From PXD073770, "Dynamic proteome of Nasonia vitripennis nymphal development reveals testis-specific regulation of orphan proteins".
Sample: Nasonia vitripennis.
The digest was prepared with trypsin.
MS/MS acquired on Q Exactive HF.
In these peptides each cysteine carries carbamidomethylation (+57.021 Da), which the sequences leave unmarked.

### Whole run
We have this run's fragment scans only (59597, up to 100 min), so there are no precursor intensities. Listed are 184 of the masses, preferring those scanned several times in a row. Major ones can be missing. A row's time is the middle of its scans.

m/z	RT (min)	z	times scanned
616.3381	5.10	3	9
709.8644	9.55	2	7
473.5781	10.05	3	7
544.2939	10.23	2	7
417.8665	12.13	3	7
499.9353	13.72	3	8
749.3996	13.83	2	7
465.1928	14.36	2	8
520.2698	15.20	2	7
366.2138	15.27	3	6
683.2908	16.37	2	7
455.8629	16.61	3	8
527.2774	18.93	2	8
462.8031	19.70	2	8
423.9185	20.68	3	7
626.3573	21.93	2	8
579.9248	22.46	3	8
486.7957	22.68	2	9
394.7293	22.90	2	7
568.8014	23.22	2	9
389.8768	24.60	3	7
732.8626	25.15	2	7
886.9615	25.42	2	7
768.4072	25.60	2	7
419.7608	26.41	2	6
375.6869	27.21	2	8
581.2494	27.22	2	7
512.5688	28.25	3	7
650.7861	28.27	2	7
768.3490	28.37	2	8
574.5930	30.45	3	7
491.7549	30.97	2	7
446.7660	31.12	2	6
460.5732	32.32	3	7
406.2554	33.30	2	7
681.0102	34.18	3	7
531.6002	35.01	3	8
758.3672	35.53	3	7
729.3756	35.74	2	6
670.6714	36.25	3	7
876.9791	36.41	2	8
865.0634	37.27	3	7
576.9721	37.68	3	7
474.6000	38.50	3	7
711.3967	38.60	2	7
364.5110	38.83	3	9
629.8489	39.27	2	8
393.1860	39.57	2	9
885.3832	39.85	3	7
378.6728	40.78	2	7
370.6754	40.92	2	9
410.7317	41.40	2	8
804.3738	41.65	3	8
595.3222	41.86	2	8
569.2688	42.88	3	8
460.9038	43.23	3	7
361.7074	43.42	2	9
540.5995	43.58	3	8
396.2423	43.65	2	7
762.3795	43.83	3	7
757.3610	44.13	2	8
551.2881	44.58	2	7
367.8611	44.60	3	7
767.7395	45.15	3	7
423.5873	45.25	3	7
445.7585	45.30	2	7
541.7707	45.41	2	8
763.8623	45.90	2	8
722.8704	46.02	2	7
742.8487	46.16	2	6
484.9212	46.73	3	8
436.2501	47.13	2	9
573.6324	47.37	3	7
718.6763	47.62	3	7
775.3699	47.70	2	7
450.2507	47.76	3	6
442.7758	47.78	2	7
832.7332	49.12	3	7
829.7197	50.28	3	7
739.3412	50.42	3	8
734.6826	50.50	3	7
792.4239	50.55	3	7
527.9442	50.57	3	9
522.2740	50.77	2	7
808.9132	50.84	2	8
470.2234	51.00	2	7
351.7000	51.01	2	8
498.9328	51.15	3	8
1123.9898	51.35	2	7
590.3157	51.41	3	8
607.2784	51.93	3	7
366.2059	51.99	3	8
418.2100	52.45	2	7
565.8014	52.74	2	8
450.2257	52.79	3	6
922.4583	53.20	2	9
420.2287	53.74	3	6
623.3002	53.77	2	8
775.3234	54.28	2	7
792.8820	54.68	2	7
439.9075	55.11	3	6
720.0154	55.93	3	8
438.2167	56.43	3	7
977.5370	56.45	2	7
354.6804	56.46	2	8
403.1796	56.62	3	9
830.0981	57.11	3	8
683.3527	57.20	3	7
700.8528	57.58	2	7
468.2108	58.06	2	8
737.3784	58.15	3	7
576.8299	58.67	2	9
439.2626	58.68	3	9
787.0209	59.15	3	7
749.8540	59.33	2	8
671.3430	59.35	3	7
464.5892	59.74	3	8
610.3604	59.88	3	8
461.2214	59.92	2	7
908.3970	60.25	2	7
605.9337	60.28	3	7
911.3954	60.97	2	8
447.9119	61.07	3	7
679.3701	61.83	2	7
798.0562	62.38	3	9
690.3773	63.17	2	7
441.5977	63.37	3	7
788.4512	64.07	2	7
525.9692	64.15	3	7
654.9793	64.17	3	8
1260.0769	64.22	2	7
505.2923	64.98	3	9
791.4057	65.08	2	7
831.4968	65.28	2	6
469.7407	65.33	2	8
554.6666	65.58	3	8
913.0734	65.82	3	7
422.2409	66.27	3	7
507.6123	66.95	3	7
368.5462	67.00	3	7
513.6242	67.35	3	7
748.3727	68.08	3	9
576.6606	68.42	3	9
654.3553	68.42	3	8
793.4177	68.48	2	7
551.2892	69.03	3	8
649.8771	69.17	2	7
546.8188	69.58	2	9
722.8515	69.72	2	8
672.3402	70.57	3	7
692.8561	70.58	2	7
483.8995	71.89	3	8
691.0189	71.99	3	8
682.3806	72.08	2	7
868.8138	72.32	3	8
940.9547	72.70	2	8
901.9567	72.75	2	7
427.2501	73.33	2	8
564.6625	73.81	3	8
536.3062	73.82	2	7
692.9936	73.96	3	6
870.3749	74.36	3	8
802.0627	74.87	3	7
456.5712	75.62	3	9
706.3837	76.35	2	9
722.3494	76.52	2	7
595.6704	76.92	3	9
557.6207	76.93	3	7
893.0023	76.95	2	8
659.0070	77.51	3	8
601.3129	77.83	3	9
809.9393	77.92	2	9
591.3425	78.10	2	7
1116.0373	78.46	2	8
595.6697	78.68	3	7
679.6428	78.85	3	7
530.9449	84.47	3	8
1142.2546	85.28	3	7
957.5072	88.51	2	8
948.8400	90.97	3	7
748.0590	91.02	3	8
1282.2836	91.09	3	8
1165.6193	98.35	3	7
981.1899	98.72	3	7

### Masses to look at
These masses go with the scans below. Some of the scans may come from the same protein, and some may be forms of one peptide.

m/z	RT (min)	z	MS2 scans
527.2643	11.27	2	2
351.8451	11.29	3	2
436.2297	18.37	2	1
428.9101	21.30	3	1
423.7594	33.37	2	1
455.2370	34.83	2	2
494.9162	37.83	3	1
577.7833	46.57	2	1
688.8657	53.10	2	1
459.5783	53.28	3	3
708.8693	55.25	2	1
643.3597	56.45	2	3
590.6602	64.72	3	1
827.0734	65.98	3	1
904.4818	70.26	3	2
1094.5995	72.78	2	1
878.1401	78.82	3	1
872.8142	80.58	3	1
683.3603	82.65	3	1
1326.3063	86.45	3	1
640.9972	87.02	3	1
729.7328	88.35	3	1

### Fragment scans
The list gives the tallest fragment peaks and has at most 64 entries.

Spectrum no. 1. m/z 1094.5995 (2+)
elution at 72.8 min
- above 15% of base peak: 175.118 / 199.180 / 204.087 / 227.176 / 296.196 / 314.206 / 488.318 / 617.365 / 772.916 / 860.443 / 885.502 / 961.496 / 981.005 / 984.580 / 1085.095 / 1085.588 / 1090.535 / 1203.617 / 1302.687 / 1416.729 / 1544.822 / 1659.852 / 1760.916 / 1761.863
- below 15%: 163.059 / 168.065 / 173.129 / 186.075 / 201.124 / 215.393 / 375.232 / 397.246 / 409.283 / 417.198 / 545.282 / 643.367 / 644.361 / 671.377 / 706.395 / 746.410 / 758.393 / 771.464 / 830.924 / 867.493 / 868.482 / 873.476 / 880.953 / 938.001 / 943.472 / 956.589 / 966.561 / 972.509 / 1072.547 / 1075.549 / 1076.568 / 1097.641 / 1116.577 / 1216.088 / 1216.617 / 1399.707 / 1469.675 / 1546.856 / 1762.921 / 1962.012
Fragment ions: y1+ at 175.118, y3+ at 375.232, y4+ at 488.318, y5+ at 617.365, y6+ at 746.410, y7+ at 860.443, y8+ at 961.496, y9+ at 1090.535, y10+ at 1203.617, y11+ at 1302.687, y12+ at 1416.729, y13+ at 1544.822, y13++ at 772.916, y14+ at 1659.852, y15+ at 1760.916, y15++ at 880.953, y17++ at 981.005, b2+ at 227.176, b3+ at 314.206, b6+ at 643.367, b7+ at 771.464, b8+ at 885.502, b9+ at 984.580, b10+ at 1097.641, y8-H2O+ at 943.472, y12-NH3+ at 1399.707, y17-NH3++ at 972.509, b3-H2O+ at 296.196, b4-H2O+ at 409.283, b8-H2O+ at 867.493, b8-NH3+ at 868.482, b9-H2O+ at 966.561, a2+ at 199.180, precursor-H2O++ at 1085.095, precursor-NH3++ at 1085.588, int(LS-CO) at 173.129, int(LS) at 201.124, int(SLTD) at 417.198
Best hit: LLSLTDKNVLETNEELSIR as its M+1 isotope - 99%

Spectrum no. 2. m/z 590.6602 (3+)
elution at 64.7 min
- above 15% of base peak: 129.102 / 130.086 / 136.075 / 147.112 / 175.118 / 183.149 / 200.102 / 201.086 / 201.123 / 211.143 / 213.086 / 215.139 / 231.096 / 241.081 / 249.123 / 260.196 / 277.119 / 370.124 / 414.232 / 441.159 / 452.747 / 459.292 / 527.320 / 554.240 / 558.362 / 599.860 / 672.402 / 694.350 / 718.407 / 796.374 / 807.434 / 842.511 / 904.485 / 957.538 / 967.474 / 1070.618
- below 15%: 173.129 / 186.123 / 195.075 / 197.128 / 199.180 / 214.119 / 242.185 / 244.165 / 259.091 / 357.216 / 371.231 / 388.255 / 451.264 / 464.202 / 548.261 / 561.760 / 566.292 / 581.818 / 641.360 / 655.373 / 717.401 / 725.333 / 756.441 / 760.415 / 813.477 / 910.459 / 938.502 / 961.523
Fragment ions: y1+ at 147.112, y2+ at 260.196, y3+ at 388.255, y4+ at 459.292, y5+ at 558.362, y6+ at 672.402, y8+ at 842.511, y9+ at 957.538, y10+ at 1070.618, y11++ at 599.860, y14++ at 756.441, b2+ at 259.091, y1-H2O+ at 129.102, y1-NH3+ at 130.086, y2-H2O+ at 242.185, y3-NH3+ at 371.231, y6-NH3+ at 655.373, b2-H2O+ at 241.081, b3-H2O+ at 370.124, b4-H2O+ at 441.159, b5-H2O+ at 554.240, b9-H2O+ at 967.474, a2+ at 231.096, int(KIDG) at 414.232
Best hit: EEEAIKIDGLNVAQIK - 99%

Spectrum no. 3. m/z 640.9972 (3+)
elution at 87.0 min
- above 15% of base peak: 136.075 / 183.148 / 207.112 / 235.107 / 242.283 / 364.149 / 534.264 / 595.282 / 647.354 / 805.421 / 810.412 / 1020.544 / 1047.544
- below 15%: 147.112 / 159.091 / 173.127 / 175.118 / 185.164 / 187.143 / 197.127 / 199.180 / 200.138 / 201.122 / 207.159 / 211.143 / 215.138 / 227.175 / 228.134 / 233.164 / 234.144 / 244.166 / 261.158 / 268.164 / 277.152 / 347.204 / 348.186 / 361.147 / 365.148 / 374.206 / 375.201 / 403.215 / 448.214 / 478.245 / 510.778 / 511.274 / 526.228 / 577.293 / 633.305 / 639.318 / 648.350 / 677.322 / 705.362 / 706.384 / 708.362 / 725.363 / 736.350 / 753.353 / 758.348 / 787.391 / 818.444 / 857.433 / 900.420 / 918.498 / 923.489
Fragment ions: y1+ at 147.112, y2+ at 234.144, y3+ at 348.186, y4+ at 534.264, y5+ at 647.354, y6+ at 810.412, y7+ at 923.489, y8+ at 1020.544, y8++ at 510.778, b4+ at 526.228, b5+ at 639.318, b6+ at 753.353, b7+ at 900.420, b3-H2O+ at 361.147, a6+ at 725.363, int(PIY) at 374.206, int(FIN) at 375.201, Y immonium at 136.075, W immonium at 159.091
Best hit: YSQFINFPIYLWNSK as its M+1 isotope - 99%

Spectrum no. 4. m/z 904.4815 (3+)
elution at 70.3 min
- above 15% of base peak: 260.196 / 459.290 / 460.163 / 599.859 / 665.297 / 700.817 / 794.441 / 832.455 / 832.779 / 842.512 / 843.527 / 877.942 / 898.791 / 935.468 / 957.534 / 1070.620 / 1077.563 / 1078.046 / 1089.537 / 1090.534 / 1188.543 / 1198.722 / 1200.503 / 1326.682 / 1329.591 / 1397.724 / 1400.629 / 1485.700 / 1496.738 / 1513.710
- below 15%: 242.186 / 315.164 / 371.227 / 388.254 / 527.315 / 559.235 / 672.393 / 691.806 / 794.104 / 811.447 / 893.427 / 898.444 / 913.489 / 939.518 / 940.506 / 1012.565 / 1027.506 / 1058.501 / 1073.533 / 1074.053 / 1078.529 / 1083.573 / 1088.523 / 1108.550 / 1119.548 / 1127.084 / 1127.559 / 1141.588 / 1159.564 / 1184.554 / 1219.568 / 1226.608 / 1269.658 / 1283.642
Against scan 2, this peptide measures about 941.46 Da heavier. Shared peaks include scan 2's y2+, y3+, y4+, y6+, y8+, y9+, y10+ and y11++.
Fragment ions: y2+ at 260.196, y3+ at 388.254, y4+ at 459.290, y6+ at 672.393, y8+ at 842.512, y9+ at 957.534, y10+ at 1070.620, y11+ at 1198.722, y11++ at 599.859, y22+++ at 832.455, b4+ at 460.163, b5+ at 559.235, b11+ at 1329.591, b11++ at 665.297, b12+ at 1400.629, b12++ at 700.817, b13+ at 1513.710, b15++ at 877.942, b16++ at 935.468, b20++ at 1127.084, b22++ at 1226.608, y2-H2O+ at 242.186, y3-NH3+ at 371.227, y9-H2O+ at 939.518, y9-NH3+ at 940.506, b12-H2O++ at 691.806, precursor-NH3+++ at 898.791
Best hit: TDDQVVQREEEAIKIDGLNVAQIK - 99%

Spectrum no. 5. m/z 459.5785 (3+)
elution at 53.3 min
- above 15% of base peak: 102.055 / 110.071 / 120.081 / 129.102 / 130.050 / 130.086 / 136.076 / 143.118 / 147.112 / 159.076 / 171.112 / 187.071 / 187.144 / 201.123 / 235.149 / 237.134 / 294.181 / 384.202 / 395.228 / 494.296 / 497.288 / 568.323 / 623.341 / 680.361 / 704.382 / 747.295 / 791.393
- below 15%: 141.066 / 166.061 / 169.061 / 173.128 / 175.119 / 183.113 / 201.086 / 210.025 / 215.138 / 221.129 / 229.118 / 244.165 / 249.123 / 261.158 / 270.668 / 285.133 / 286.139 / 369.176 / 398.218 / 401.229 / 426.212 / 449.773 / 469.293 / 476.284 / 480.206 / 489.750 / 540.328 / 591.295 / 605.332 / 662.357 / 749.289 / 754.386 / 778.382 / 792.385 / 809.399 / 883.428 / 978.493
Fragment ions: y1+ at 147.112, y2+ at 294.181, y3+ at 395.228, y4+ at 494.296, y5+ at 623.341, y6+ at 680.361, y7+ at 809.399, b2+ at 237.134, b3+ at 384.202, b4+ at 497.288, b5+ at 568.323, b7+ at 754.386, b8+ at 883.428, y1-H2O+ at 129.102, y1-NH3+ at 130.086, y4-H2O+ at 476.284, y5-H2O+ at 605.332, y7-H2O+ at 791.393, a4+ at 469.293, a5+ at 540.328, int(EG-CO) at 159.076, int(EG-H2O) at 169.061, int(VT-CO) at 173.128, int(VT-H2O) at 183.113, int(EG) at 187.071, int(AE) at 201.086, int(VT) at 201.123, int(TF-CO) at 221.129, int(EV) at 229.118, int(TF) at 249.123, int(FI) at 261.158, int(HF) at 285.133, int(GEV) at 286.139, int(HFI) at 398.218, E immonium at 102.055, H immonium at 110.071, F immonium at 120.081
Best hit: VHFIAEGEVTFK - 99%

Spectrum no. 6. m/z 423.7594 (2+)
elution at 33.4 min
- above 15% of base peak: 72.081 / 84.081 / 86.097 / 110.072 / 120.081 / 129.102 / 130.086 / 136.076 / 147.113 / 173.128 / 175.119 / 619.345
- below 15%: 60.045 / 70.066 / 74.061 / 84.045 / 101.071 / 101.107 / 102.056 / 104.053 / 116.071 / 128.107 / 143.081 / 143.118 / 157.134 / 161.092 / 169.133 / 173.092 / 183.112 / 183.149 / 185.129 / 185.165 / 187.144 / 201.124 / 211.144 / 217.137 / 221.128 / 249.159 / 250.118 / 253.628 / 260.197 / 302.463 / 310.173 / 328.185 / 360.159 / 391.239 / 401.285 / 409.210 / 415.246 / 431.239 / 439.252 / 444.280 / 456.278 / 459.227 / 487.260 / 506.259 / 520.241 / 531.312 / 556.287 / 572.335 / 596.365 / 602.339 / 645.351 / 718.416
Fragment ions: y1+ at 147.113, y2+ at 260.197, y3+ at 391.239, y4+ at 506.259, y5+ at 619.345, y5++ at 310.173, y6+ at 718.416, b4+ at 456.278, y1-H2O+ at 129.102, y1-NH3+ at 130.086, b2-NH3+ at 211.144, b4-NH3+ at 439.252, a1+ at 101.107, precursor-NH3++ at 415.246, int(VLD) at 328.185, int(LDM) at 360.159, int(VLDM) at 459.227, V immonium at 72.081, K-NH3 immonium at 84.081, L/I immonium at 86.097, M immonium at 104.053
Best hit: KVLDMIK - 98%

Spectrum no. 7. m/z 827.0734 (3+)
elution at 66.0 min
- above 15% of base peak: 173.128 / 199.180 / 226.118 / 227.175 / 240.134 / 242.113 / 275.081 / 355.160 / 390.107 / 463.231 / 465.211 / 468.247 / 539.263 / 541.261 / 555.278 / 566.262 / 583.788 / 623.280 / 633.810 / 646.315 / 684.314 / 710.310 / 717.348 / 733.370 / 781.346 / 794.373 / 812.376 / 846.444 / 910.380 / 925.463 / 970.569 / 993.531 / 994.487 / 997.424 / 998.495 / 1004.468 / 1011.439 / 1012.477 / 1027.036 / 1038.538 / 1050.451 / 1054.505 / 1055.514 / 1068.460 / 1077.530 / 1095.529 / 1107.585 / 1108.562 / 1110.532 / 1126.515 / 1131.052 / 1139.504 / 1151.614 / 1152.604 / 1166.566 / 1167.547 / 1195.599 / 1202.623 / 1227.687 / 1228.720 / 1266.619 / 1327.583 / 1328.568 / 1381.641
Fragment ions: y6+ at 733.370, y7+ at 846.444, y8+ at 993.531, y9+ at 1108.562, y10+ at 1195.599, y11+ at 1266.619, y11++ at 633.810, b20++ at 1110.532, b3-H2O+ at 242.113
Best hit: GTTISLHMKDEASDFLEQDTIK - 85%

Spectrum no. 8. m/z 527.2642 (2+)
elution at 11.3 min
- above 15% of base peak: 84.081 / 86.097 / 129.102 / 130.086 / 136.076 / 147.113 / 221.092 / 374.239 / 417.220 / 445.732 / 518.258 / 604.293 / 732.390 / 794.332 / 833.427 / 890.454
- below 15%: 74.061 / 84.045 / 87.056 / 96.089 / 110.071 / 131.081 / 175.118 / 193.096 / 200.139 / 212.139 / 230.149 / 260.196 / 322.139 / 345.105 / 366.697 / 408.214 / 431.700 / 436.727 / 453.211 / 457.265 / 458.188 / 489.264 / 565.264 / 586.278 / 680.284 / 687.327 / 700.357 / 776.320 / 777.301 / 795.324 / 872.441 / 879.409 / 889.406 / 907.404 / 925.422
Fragment ions: y1+ at 147.113, y2+ at 260.196, y3+ at 374.239, y4+ at 489.264, y5+ at 604.293, y6+ at 732.390, y6++ at 366.697, y7+ at 833.427, y7++ at 417.220, y8+ at 890.454, y8++ at 445.732, b2+ at 221.092, b3+ at 322.139, b5+ at 565.264, b6+ at 680.284, b7+ at 794.332, b8+ at 907.404, y1-H2O+ at 129.102, y1-NH3+ at 130.086, y5-H2O+ at 586.278, y7-H2O++ at 408.214, y8-H2O+ at 872.441, y8-H2O++ at 436.727, b7-H2O+ at 776.320, b7-NH3+ at 777.301, b8-H2O+ at 889.406, a2+ at 193.096, precursor-H2O++ at 518.258, int(TK-H2O) at 212.139, int(TK) at 230.149, int(DDN) at 345.105, int(DDNI) at 458.188, T immonium at 74.061, K-NH3 immonium at 84.081, L/I immonium at 86.097, N immonium at 87.056, Y immonium at 136.076
Best hit: YGTKDDNIK - 99%

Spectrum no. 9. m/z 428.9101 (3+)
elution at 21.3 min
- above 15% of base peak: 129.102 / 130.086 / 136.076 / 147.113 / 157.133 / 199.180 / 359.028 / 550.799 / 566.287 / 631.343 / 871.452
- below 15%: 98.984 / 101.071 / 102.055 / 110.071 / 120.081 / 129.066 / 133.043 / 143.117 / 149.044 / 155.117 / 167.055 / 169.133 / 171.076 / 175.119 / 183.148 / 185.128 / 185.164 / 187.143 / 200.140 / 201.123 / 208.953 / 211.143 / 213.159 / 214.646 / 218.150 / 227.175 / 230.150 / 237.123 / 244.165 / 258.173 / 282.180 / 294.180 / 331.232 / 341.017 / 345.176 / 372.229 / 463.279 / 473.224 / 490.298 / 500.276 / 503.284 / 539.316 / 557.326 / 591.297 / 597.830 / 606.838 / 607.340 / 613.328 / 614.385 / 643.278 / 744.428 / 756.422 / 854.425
Fragment ions: y1+ at 147.113, y2+ at 218.150, y3+ at 331.232, y4++ at 214.646, y5+ at 557.326, y7+ at 756.422, y8+ at 871.452, y9++ at 500.276, y10++ at 550.799, y11++ at 607.340, b2+ at 185.128, y1-H2O+ at 129.102, y1-NH3+ at 130.086, y2-H2O+ at 200.140, y2-NH3+ at 201.123, y5-H2O+ at 539.316, y8-NH3+ at 854.425, a2+ at 157.133, int(PLA) at 282.180, int(TKD) at 345.176, Q immonium at 101.071, E immonium at 102.055
Best hit: ALTKDAQEPLAK - 99%

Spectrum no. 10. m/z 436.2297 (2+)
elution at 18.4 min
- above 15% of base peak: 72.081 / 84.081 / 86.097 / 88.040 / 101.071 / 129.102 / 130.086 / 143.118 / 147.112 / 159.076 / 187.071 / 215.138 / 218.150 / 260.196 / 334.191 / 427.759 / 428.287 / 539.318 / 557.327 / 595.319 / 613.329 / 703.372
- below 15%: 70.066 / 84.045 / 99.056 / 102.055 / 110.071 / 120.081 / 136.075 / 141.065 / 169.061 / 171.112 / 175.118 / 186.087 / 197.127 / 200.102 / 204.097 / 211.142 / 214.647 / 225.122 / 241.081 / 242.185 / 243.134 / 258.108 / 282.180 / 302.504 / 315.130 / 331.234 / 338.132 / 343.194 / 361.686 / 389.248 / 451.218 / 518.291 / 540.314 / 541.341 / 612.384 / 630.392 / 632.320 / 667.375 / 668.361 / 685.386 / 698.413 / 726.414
Against scan 9, the neutral mass is about 413.26 Da lighter. The peaks in common include that scan's y1+, y2+, y3+, y4++ and y5+.
Fragment ions: y1+ at 147.112, y2+ at 218.150, y3+ at 331.234, y4+ at 428.287, y4++ at 214.647, y5+ at 557.327, y6+ at 685.386, y6++ at 343.194, b2+ at 187.071, b3+ at 315.130, y1-H2O+ at 129.102, y1-NH3+ at 130.086, y5-H2O+ at 539.318, y6-H2O+ at 667.375, y6-NH3+ at 668.361, y6-H2O++ at 334.191, b2-H2O+ at 169.061, a1+ at 88.040, a2+ at 159.076, int(AQ) at 200.102, int(PL) at 211.142, int(QE) at 258.108, int(PLA) at 282.180, P immonium at 70.066, E-H2O immonium at 84.045, K-NH3 immonium at 84.081, L/I immonium at 86.097, Q immonium at 101.071, E immonium at 102.055
Best hit: DAQEPLAK - 99%

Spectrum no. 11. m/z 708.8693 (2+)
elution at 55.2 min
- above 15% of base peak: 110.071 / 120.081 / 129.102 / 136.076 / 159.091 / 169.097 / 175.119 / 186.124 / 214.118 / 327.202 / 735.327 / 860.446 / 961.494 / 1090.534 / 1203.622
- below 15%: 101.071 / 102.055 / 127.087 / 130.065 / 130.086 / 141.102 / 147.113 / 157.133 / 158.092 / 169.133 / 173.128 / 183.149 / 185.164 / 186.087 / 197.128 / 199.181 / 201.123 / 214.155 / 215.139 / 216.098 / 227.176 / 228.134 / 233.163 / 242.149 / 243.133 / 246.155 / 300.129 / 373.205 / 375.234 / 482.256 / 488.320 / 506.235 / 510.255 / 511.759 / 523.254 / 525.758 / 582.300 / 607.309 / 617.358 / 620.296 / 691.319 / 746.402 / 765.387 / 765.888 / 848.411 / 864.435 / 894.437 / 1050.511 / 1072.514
Fragment ions: y1+ at 175.119, y3+ at 375.234, y4+ at 488.320, y5+ at 617.358, y6+ at 746.402, y7+ at 860.446, y8+ at 961.494, y9+ at 1090.534, y10+ at 1203.622, b2+ at 214.118, b3+ at 327.202, y1-NH3+ at 158.092, y9-H2O+ at 1072.514, a2+ at 186.124, int(LS-CO) at 173.128, int(LS) at 201.123, int(LE-CO) at 215.139, int(TN) at 216.098, int(LE) at 243.133, E immonium at 102.055
Best hit: NVLETNEELSIR - 99%

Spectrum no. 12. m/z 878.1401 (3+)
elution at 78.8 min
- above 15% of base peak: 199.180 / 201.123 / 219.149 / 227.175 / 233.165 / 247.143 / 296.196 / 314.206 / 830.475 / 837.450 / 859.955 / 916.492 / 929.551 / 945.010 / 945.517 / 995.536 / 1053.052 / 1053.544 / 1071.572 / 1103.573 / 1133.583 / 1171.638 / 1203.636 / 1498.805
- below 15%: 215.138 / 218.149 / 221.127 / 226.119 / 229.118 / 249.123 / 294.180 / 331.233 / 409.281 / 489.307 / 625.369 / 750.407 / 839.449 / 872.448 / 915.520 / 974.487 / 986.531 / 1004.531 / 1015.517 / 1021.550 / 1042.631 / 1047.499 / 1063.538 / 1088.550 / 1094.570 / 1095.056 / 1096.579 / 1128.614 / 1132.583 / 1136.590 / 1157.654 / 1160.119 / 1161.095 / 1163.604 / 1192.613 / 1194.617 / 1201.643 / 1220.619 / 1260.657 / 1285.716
Fragment ions: y2+ at 218.149, y3+ at 331.233, y5+ at 489.307, y8+ at 830.475, y9+ at 929.551, y10+ at 1042.631, y11+ at 1157.654, y12+ at 1285.716, y16++ at 859.955, y17++ at 916.492, y18++ at 945.010, y19++ at 995.536, y20++ at 1053.052, y21++ at 1103.573, y22++ at 1160.119, y23++ at 1203.636, b2+ at 227.175, b3+ at 314.206, y2-NH3+ at 201.123, y19-H2O++ at 986.531, y21-CH4SO++ at 1071.572, y21-H2O++ at 1094.570, y21-NH3++ at 1095.056, y23-CH4SO++ at 1171.638, y23-H2O++ at 1194.617, b3-H2O+ at 296.196, b4-H2O+ at 409.281, a2+ at 199.180, int(IT) at 215.138, int(DL) at 229.118, y18++ M+1 at 945.517
Best hit: ILSITDTGIGM[Oxidation]TKQDLVNNLGTIAK - 90%

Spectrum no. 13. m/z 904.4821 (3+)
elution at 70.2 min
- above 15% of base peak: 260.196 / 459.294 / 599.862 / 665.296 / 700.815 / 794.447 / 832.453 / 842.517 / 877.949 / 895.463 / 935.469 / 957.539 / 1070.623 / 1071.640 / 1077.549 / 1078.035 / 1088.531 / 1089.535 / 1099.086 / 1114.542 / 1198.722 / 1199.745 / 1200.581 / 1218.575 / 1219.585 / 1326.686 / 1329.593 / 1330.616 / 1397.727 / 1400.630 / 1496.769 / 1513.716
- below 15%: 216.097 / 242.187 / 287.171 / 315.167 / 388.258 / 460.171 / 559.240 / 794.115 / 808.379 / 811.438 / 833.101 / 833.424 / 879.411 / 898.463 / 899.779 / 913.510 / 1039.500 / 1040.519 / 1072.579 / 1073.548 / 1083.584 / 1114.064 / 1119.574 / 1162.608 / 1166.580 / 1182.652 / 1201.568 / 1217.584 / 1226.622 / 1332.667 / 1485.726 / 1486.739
The same precursor as scan 4 and at about the same time. The peaks in common include scan 4's y3+, y4+, y8+, y9+, y10+, y11+, y11++ and y22+++.
Fragment ions: y2+ at 260.196, y3+ at 388.258, y4+ at 459.294, y8+ at 842.517, y9+ at 957.539, y10+ at 1070.623, y11+ at 1198.722, y11++ at 599.862, y21+++ at 794.115, y22+++ at 832.453, b4+ at 460.171, b5+ at 559.240, b11+ at 1329.593, b11++ at 665.296, b12+ at 1400.630, b12++ at 700.815, b13+ at 1513.716, b15++ at 877.949, b16++ at 935.469, b19++ at 1077.549, b21++ at 1162.608, b22++ at 1226.622, y2-H2O+ at 242.187, a13+ at 1485.726, precursor-H2O+++ at 898.463, y21+++ M+1 at 794.447, a13+ M+1 at 1486.739
Best hit: TDDQVVQREEEAIKIDGLNVAQIK - 99%

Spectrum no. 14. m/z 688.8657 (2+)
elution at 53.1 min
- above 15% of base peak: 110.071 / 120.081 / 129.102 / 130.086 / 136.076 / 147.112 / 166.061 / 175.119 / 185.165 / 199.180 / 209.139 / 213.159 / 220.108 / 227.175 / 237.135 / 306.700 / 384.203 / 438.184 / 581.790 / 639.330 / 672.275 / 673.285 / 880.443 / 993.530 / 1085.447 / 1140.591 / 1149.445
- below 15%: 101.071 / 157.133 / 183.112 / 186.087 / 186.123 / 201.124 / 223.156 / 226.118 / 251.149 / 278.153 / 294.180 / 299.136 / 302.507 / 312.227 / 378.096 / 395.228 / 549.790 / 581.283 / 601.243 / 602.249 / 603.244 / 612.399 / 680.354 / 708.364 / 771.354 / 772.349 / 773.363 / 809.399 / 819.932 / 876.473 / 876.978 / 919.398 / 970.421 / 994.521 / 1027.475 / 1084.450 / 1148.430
Same neutral mass as scan 5, in a different charge state and at about the same time. Recurring here: scan 5's b2+, b3+, y1+, y2+, y3+, y6+ and y7+.
Fragment ions: y1+ at 147.112, y2+ at 294.180, y3+ at 395.228, y6+ at 680.354, y7+ at 809.399, y8+ at 880.443, y9+ at 993.530, y10+ at 1140.591, y11++ at 639.330, b2+ at 237.135, b3+ at 384.203, y1-H2O+ at 129.102, y1-NH3+ at 130.086, a2+ at 209.139, H immonium at 110.071, F immonium at 120.081
Best hit: VHFIAEGEVTFK - 99%

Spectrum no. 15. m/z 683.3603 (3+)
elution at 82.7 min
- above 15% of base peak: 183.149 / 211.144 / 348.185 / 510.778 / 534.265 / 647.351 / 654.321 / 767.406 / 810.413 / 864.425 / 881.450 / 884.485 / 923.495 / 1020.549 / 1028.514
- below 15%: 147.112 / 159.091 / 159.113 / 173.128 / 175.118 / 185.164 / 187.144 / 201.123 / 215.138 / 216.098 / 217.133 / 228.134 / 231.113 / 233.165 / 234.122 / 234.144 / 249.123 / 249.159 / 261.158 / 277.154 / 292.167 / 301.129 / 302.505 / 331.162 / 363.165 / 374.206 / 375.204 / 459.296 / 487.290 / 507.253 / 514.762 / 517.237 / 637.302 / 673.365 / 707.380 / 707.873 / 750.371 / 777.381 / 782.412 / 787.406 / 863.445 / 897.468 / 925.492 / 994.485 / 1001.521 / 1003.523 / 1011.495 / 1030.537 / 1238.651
Fragment ions: y1+ at 147.112, y2+ at 234.144, y3+ at 348.185, y4+ at 534.265, y5+ at 647.351, y6+ at 810.413, y7+ at 923.495, y8+ at 1020.549, y8++ at 510.778, b2+ at 292.167, b4+ at 507.253, b5+ at 654.321, b6+ at 767.406, b7+ at 881.450, b8+ at 1028.514, b8++ at 514.762, b10+ at 1238.651, y3-NH3+ at 331.162, y4-NH3+ at 517.237, y8-NH3+ at 1003.523, b5-NH3+ at 637.302, b6-H2O++ at 375.204, b7-H2O+ at 863.445, b7-NH3+ at 864.425, b8-NH3+ at 1011.495, int(PI-CO) at 183.149, int(PI) at 211.144, int(SQ) at 216.098, int(IN) at 228.134, int(FI-CO) at 233.165, int(IY-CO) at 249.159, int(FI) at 261.158, int(IY) at 277.154, int(WN) at 301.129, int(SQF) at 363.165, int(PIY) at 374.206, int(PIYL) at 487.290, int(PIYLW) at 673.365, int(PIYLWN) at 787.406, W immonium at 159.091
Best hit: KYSQFINFPIYLWNSK - 99%

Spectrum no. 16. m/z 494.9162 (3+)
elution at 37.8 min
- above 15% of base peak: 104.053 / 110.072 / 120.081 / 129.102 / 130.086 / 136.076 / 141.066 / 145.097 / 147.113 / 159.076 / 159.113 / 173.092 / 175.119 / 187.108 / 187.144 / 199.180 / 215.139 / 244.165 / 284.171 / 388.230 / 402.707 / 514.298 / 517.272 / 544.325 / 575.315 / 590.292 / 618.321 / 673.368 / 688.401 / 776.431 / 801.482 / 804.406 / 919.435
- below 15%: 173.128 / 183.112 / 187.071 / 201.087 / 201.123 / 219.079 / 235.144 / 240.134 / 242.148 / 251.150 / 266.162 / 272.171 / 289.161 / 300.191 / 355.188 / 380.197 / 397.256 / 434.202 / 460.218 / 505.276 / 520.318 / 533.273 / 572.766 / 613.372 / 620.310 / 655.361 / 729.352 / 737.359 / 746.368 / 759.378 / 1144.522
Fragment ions: y1+ at 175.119, y2+ at 289.161, y3+ at 388.230, y4+ at 517.272, y5+ at 618.321, b2+ at 201.087, b5+ at 590.292, b6+ at 737.359, y6-NH3+ at 729.352, a2+ at 173.092, F immonium at 120.081
Best hit: AEKFNFQTEVNR - 99%

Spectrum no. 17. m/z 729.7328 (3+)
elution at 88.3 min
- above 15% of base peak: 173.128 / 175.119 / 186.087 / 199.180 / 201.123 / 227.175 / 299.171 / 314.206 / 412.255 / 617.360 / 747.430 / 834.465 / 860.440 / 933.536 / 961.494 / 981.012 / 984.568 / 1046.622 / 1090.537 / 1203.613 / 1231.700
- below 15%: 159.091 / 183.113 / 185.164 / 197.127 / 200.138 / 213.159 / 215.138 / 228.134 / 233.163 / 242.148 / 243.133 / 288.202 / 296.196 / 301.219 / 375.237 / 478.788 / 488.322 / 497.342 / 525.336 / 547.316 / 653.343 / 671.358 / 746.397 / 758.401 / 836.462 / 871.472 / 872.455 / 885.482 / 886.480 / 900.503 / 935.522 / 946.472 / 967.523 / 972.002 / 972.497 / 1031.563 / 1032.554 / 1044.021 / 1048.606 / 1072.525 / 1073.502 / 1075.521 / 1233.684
Against scan 11, this peptide measures about 770.45 Da heavier. The peaks in common include scan 11's y3+, y4+, y5+, y6+, y7+, y8+, y9+ and y10+. Shifted by that mass: scan 11's b2+ to 984.568 (b9+ here).
Fragment ions: y1+ at 175.119, y2+ at 288.202, y3+ at 375.237, y4+ at 488.322, y5+ at 617.360, y6+ at 746.397, y7+ at 860.440, y8+ at 961.494, y9+ at 1090.537, y10+ at 1203.613, y17++ at 981.012, b2+ at 227.175, b3+ at 314.206, b9+ at 984.568, y9-H2O+ at 1072.525, y9-NH3+ at 1073.502, y17-H2O++ at 972.002, y17-NH3++ at 972.497, b3-H2O+ at 296.196, a2+ at 199.180
Best hit: LLSLTDKNVLETNEELSIR - 99%

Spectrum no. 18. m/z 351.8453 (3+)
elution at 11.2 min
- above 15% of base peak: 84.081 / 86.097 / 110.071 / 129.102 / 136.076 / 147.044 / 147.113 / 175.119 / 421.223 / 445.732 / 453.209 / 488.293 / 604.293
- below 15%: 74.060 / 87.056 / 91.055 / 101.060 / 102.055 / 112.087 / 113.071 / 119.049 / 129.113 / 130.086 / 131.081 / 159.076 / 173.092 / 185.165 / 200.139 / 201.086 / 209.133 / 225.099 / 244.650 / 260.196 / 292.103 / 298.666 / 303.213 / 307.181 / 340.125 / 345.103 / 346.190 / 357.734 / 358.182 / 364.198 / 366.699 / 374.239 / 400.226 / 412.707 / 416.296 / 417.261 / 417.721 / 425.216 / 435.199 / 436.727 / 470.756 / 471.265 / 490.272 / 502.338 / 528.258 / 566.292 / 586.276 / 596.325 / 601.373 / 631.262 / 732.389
Same neutral mass as scan 8, at another charge and at about the same time. Shared peaks include that scan's y1+, y2+, y3+, y5+, y6+, y6++ and y8++.
Fragment ions: y1+ at 147.113, y1++ at 74.060, y2+ at 260.196, y3+ at 374.239, y5+ at 604.293, y6+ at 732.389, y6++ at 366.699, y8++ at 445.732, y1-H2O+ at 129.102, y1-NH3+ at 130.086, y6-NH3++ at 358.182, y8-H2O++ at 436.727, int(GT-CO) at 131.081, int(GT) at 159.076, int(DDN) at 345.103, K-NH3 immonium at 84.081, L/I immonium at 86.097, N immonium at 87.056, Y immonium at 136.076
Best hit: YGTKDDNIK - 99%

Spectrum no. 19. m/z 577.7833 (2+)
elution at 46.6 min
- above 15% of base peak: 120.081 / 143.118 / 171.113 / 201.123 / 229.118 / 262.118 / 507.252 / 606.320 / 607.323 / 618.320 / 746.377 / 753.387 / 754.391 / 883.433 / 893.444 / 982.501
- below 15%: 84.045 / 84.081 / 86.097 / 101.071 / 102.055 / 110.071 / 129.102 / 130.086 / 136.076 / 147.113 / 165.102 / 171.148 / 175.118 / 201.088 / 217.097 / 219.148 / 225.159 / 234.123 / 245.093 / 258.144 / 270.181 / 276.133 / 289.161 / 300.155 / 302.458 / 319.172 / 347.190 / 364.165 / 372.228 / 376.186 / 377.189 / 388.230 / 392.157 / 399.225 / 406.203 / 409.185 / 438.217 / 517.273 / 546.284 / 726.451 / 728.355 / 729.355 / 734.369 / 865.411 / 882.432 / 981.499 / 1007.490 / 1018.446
Compared with scan 16, this peptide measures about 328.17 Da lighter. The peaks in common include that scan's y1+, y2+, y3+, y4+ and y5+. Moved by the same mass: scan 16's b5+ to 262.118 (b2+ here), b6+ to 409.185 (b3+ here).
Fragment ions: y1+ at 175.118, y2+ at 289.161, y3+ at 388.230, y4+ at 517.273, y5+ at 618.320, y6+ at 746.377, y7+ at 893.444, y8+ at 1007.490, b2+ at 262.118, b3+ at 409.185, y6-NH3+ at 729.355, y7-H2O++ at 438.217, b2-NH3+ at 245.093, b3-NH3+ at 392.157, a2+ at 234.123, E-H2O immonium at 84.045, Q immonium at 101.071, E immonium at 102.055, F immonium at 120.081
Best hit: FNFQTEVNR - 99%
Likely interfering peptide: AVVEFVTSGSR, 2+, precursor 576.31. Ions: b2+ at 171.113, b3+ at 270.181, y3+ at 319.172, b4+ at 399.225, y4+ at 406.203, y5+ at 507.252, y6+ at 606.320, y7+ at 753.387, y8+ at 882.432, y9+ at 981.499

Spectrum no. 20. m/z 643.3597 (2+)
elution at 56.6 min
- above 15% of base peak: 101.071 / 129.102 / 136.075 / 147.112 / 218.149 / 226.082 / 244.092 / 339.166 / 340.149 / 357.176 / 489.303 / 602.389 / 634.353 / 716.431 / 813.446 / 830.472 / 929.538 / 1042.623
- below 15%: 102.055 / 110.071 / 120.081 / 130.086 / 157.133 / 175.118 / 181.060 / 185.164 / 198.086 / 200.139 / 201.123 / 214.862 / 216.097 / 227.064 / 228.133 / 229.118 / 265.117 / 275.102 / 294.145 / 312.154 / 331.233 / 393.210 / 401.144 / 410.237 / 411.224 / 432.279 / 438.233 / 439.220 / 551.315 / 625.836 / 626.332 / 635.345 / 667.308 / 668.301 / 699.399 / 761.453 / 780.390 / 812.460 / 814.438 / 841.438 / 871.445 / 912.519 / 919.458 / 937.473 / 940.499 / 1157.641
Compared with scan 12, the neutral mass is about 1346.69 Da lighter. The peaks in common include that scan's y2+, y3+, y5+, y8+, y9+, y10+ and y11+.
Fragment ions: y1+ at 147.112, y2+ at 218.149, y3+ at 331.233, y4+ at 432.279, y5+ at 489.303, y6+ at 602.389, y7+ at 716.431, y8+ at 830.472, y9+ at 929.538, y10+ at 1042.623, y11+ at 1157.641, b2+ at 244.092, b3+ at 357.176, y1-H2O+ at 129.102, y1-NH3+ at 130.086, y2-H2O+ at 200.139, y2-NH3+ at 201.123, y7-NH3+ at 699.399, y8-H2O+ at 812.460, y8-NH3+ at 813.446, y9-NH3+ at 912.519, b2-H2O+ at 226.082, b2-NH3+ at 227.064, b3-H2O+ at 339.166, b3-NH3+ at 340.149, b4-H2O+ at 438.233, b4-NH3+ at 439.220, b6-NH3+ at 667.308, b7-NH3+ at 780.390, b9-H2O+ at 937.473, a1+ at 101.071, a2+ at 216.097, precursor-H2O++ at 634.353, int(NL) at 228.133, int(DL) at 229.118
Best hit: QDLVNNLGTIAK - 99%

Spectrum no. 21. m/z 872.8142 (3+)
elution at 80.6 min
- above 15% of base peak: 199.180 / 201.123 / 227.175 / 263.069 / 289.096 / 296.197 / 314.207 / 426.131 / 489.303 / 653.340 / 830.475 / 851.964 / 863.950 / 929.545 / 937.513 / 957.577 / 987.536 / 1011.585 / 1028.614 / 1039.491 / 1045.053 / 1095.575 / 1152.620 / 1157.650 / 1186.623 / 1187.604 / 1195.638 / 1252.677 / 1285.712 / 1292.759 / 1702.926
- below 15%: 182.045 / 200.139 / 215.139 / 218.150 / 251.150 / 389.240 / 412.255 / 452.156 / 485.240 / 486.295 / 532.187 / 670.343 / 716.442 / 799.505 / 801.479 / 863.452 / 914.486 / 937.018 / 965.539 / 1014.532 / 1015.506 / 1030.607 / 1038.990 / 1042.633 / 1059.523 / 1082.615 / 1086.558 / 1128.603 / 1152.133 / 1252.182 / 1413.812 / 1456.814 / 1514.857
Compared with scan 12, the neutral mass is about 15.98 Da lighter. The peaks in common include scan 12's b3+, y2+, y5+, y8+, y9+, y10+, y11+ and y12+. Moved by the same mass, divided by the ion's charge: scan 12's y16++ to 851.964, y18++ to 937.018, y19++ to 987.536, y20++ to 1045.053, y21++ to 1095.575.
Fragment ions: y2+ at 218.150, y5+ at 489.303, y7+ at 716.442, y8+ at 830.475, y9+ at 929.545, y10+ at 1042.633, y11+ at 1157.650, y12+ at 1285.712, y13+ at 1413.812, y14+ at 1514.857, y16+ at 1702.926, y16++ at 851.964, y18++ at 937.018, y19++ at 987.536, y20++ at 1045.053, y21++ at 1095.575, y22++ at 1152.133, y23++ at 1195.638, y24++ at 1252.182, b2+ at 227.175, b3+ at 314.207, y2-H2O+ at 200.139, y2-NH3+ at 201.123, y21-H2O++ at 1086.558, y23-H2O++ at 1186.623, b3-H2O+ at 296.197, a2+ at 199.180, int(IT) at 215.139, y18++ M+1 at 937.513, y24++ M+1 at 1252.677
Best hit: ILSITDTGIGMTKQDLVNNLGTIAK - 99%

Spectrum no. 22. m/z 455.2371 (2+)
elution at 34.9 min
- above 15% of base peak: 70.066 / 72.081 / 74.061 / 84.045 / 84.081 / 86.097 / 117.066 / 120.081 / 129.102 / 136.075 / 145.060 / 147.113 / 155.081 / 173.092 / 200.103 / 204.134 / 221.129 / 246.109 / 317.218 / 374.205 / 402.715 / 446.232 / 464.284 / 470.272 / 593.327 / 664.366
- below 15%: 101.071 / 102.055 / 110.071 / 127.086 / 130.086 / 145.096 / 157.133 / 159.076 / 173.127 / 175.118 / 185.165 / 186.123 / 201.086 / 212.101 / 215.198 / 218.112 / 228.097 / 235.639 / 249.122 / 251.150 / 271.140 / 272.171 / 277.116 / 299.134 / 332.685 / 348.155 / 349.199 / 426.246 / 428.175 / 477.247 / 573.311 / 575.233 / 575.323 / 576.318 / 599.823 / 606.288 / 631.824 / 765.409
Fragment ions: y1+ at 147.113, y2+ at 204.134, y3+ at 317.218, y4+ at 464.284, y5+ at 593.327, y6+ at 664.366, y6++ at 332.685, y7+ at 765.409, b2+ at 145.060, b3+ at 246.109, y1-H2O+ at 129.102, y1-NH3+ at 130.086, y2-H2O+ at 186.123, y5-H2O+ at 575.323, y7-H2O++ at 374.205, y8-H2O++ at 402.715, b3-H2O+ at 228.097, b4-H2O+ at 299.134, b5-H2O+ at 428.175, a2+ at 117.066, a3+ at 218.112, precursor-H2O++ at 446.232, int(TA-CO) at 145.096, int(TA-H2O) at 155.081, int(GT) at 159.076, int(TA) at 173.092, int(AE) at 201.086, int(EF-CO) at 249.122, int(EF) at 277.116, int(AEF) at 348.155, T immonium at 74.061, E-H2O immonium at 84.045, K-NH3 immonium at 84.081, L/I immonium at 86.097, E immonium at 102.055, F immonium at 120.081
Best hit: SGTAEFLGK - 99%

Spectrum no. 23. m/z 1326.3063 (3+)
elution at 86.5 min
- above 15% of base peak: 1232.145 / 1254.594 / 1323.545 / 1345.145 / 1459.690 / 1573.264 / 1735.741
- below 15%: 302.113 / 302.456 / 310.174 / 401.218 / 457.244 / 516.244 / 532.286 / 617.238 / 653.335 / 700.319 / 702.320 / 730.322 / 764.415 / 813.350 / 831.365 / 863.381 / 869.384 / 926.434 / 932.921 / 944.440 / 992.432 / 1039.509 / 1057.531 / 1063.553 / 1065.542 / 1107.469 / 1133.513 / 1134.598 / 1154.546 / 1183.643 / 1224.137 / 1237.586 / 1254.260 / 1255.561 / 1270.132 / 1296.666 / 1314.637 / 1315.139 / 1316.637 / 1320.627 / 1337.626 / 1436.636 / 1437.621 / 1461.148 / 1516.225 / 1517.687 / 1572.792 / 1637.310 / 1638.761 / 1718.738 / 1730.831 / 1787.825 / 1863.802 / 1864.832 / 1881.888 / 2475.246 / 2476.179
Fragment ions: y2+ at 310.174, y3+ at 457.244, y5+ at 700.319, y6+ at 863.381, y7+ at 992.432, y8+ at 1107.469, y10+ at 1323.545, y11+ at 1436.636, y14+ at 1735.741, y15+ at 1863.802, y20++ at 1237.586, y22++ at 1345.145, y24++ at 1459.690, y25++ at 1516.225, y26++ at 1572.792, y27++ at 1637.310, y29++ at 1787.825, y30+++ at 1254.260, b3+ at 401.218, b4+ at 516.244, b5+ at 702.320, b6+ at 831.365, b7+ at 944.440, b8+ at 1057.531, b21++ at 1270.132, y14-NH3+ at 1718.738, b6-H2O+ at 813.350, b7-H2O+ at 926.434, b8-H2O+ at 1039.509, b9-NH3+ at 1154.546, int(WD) at 302.113, int(WDWE) at 617.238, y30+++ M+1 at 1254.594
Best hit: TIWDWELLNDSKPIWTLKPSDITDDEYNEFYK as its M+2 isotope - 99%

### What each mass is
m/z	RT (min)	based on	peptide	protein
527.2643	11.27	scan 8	YGTKDDNIK	Heat shock protein 83 (A0A7M7G1R4)
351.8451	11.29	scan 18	YGTKDDNIK	Heat shock protein 83 (A0A7M7G1R4)
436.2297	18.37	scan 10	DAQEPLAK	Heat shock protein 83 (A0A7M7G1R4)
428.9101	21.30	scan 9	ALTKDAQEPLAK	Heat shock protein 83 (A0A7M7G1R4)
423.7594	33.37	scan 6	KVLDMIK	Heat shock protein 83 (A0A7M7G1R4)
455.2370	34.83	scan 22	SGTAEFLGK	Heat shock protein 83 (A0A7M7G1R4)
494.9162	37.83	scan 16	AEKFNFQTEVNR	Heat shock protein 83 (A0A7M7G1R4)
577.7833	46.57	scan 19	FNFQTEVNR	Heat shock protein 83 (A0A7M7G1R4)
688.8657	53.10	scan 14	VHFIAEGEVTFK	Heat shock protein 83 (A0A7M7G1R4)
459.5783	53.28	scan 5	VHFIAEGEVTFK	Heat shock protein 83 (A0A7M7G1R4)
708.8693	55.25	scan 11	NVLETNEELSIR	Heat shock protein 83 (A0A7M7G1R4)
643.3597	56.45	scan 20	QDLVNNLGTIAK	Heat shock protein 83 (A0A7M7G1R4)
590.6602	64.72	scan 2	EEEAIKIDGLNVAQIK	Heat shock protein 83 (A0A7M7G1R4)
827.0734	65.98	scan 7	GTTISLHMKDEASDFLEQDTIK	Heat shock protein 83 (A0A7M7G1R4)
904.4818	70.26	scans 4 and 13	TDDQVVQREEEAIKIDGLNVAQIK	Heat shock protein 83 (A0A7M7G1R4)
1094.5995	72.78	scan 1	LLSLTDKNVLETNEELSIR as its M+1 isotope	Heat shock protein 83 (A0A7M7G1R4)
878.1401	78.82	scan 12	ILSITDTGIGM[Oxidation]TKQDLVNNLGTIAK	Heat shock protein 83 (A0A7M7G1R4)
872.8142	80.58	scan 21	ILSITDTGIGMTKQDLVNNLGTIAK	Heat shock protein 83 (A0A7M7G1R4)
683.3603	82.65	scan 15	KYSQFINFPIYLWNSK	Heat shock protein 83 (A0A7M7G1R4)
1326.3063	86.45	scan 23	TIWDWELLNDSKPIWTLKPSDITDDEYNEFYK as its M+2 isotope	Heat shock protein 83 (A0A7M7G1R4)
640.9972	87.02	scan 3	YSQFINFPIYLWNSK as its M+1 isotope	Heat shock protein 83 (A0A7M7G1R4)
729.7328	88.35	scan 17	LLSLTDKNVLETNEELSIR	Heat shock protein 83 (A0A7M7G1R4)

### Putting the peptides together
- Scans 1, 2, 3, 4, 5, 6, 7, 8, 9, 10, 11, 12, 13, 14, 15, 16, 17, 18, 19, 20, 21, 22 and 23: 18 peptides of Heat shock protein 83 (100114164, A0A7M7G1R4). These scans cover residues 45-68, 74-85, 118-136, 145-178, 244-265, 270-285, 334-389, 406-414 and 471-477 of its 790 residues.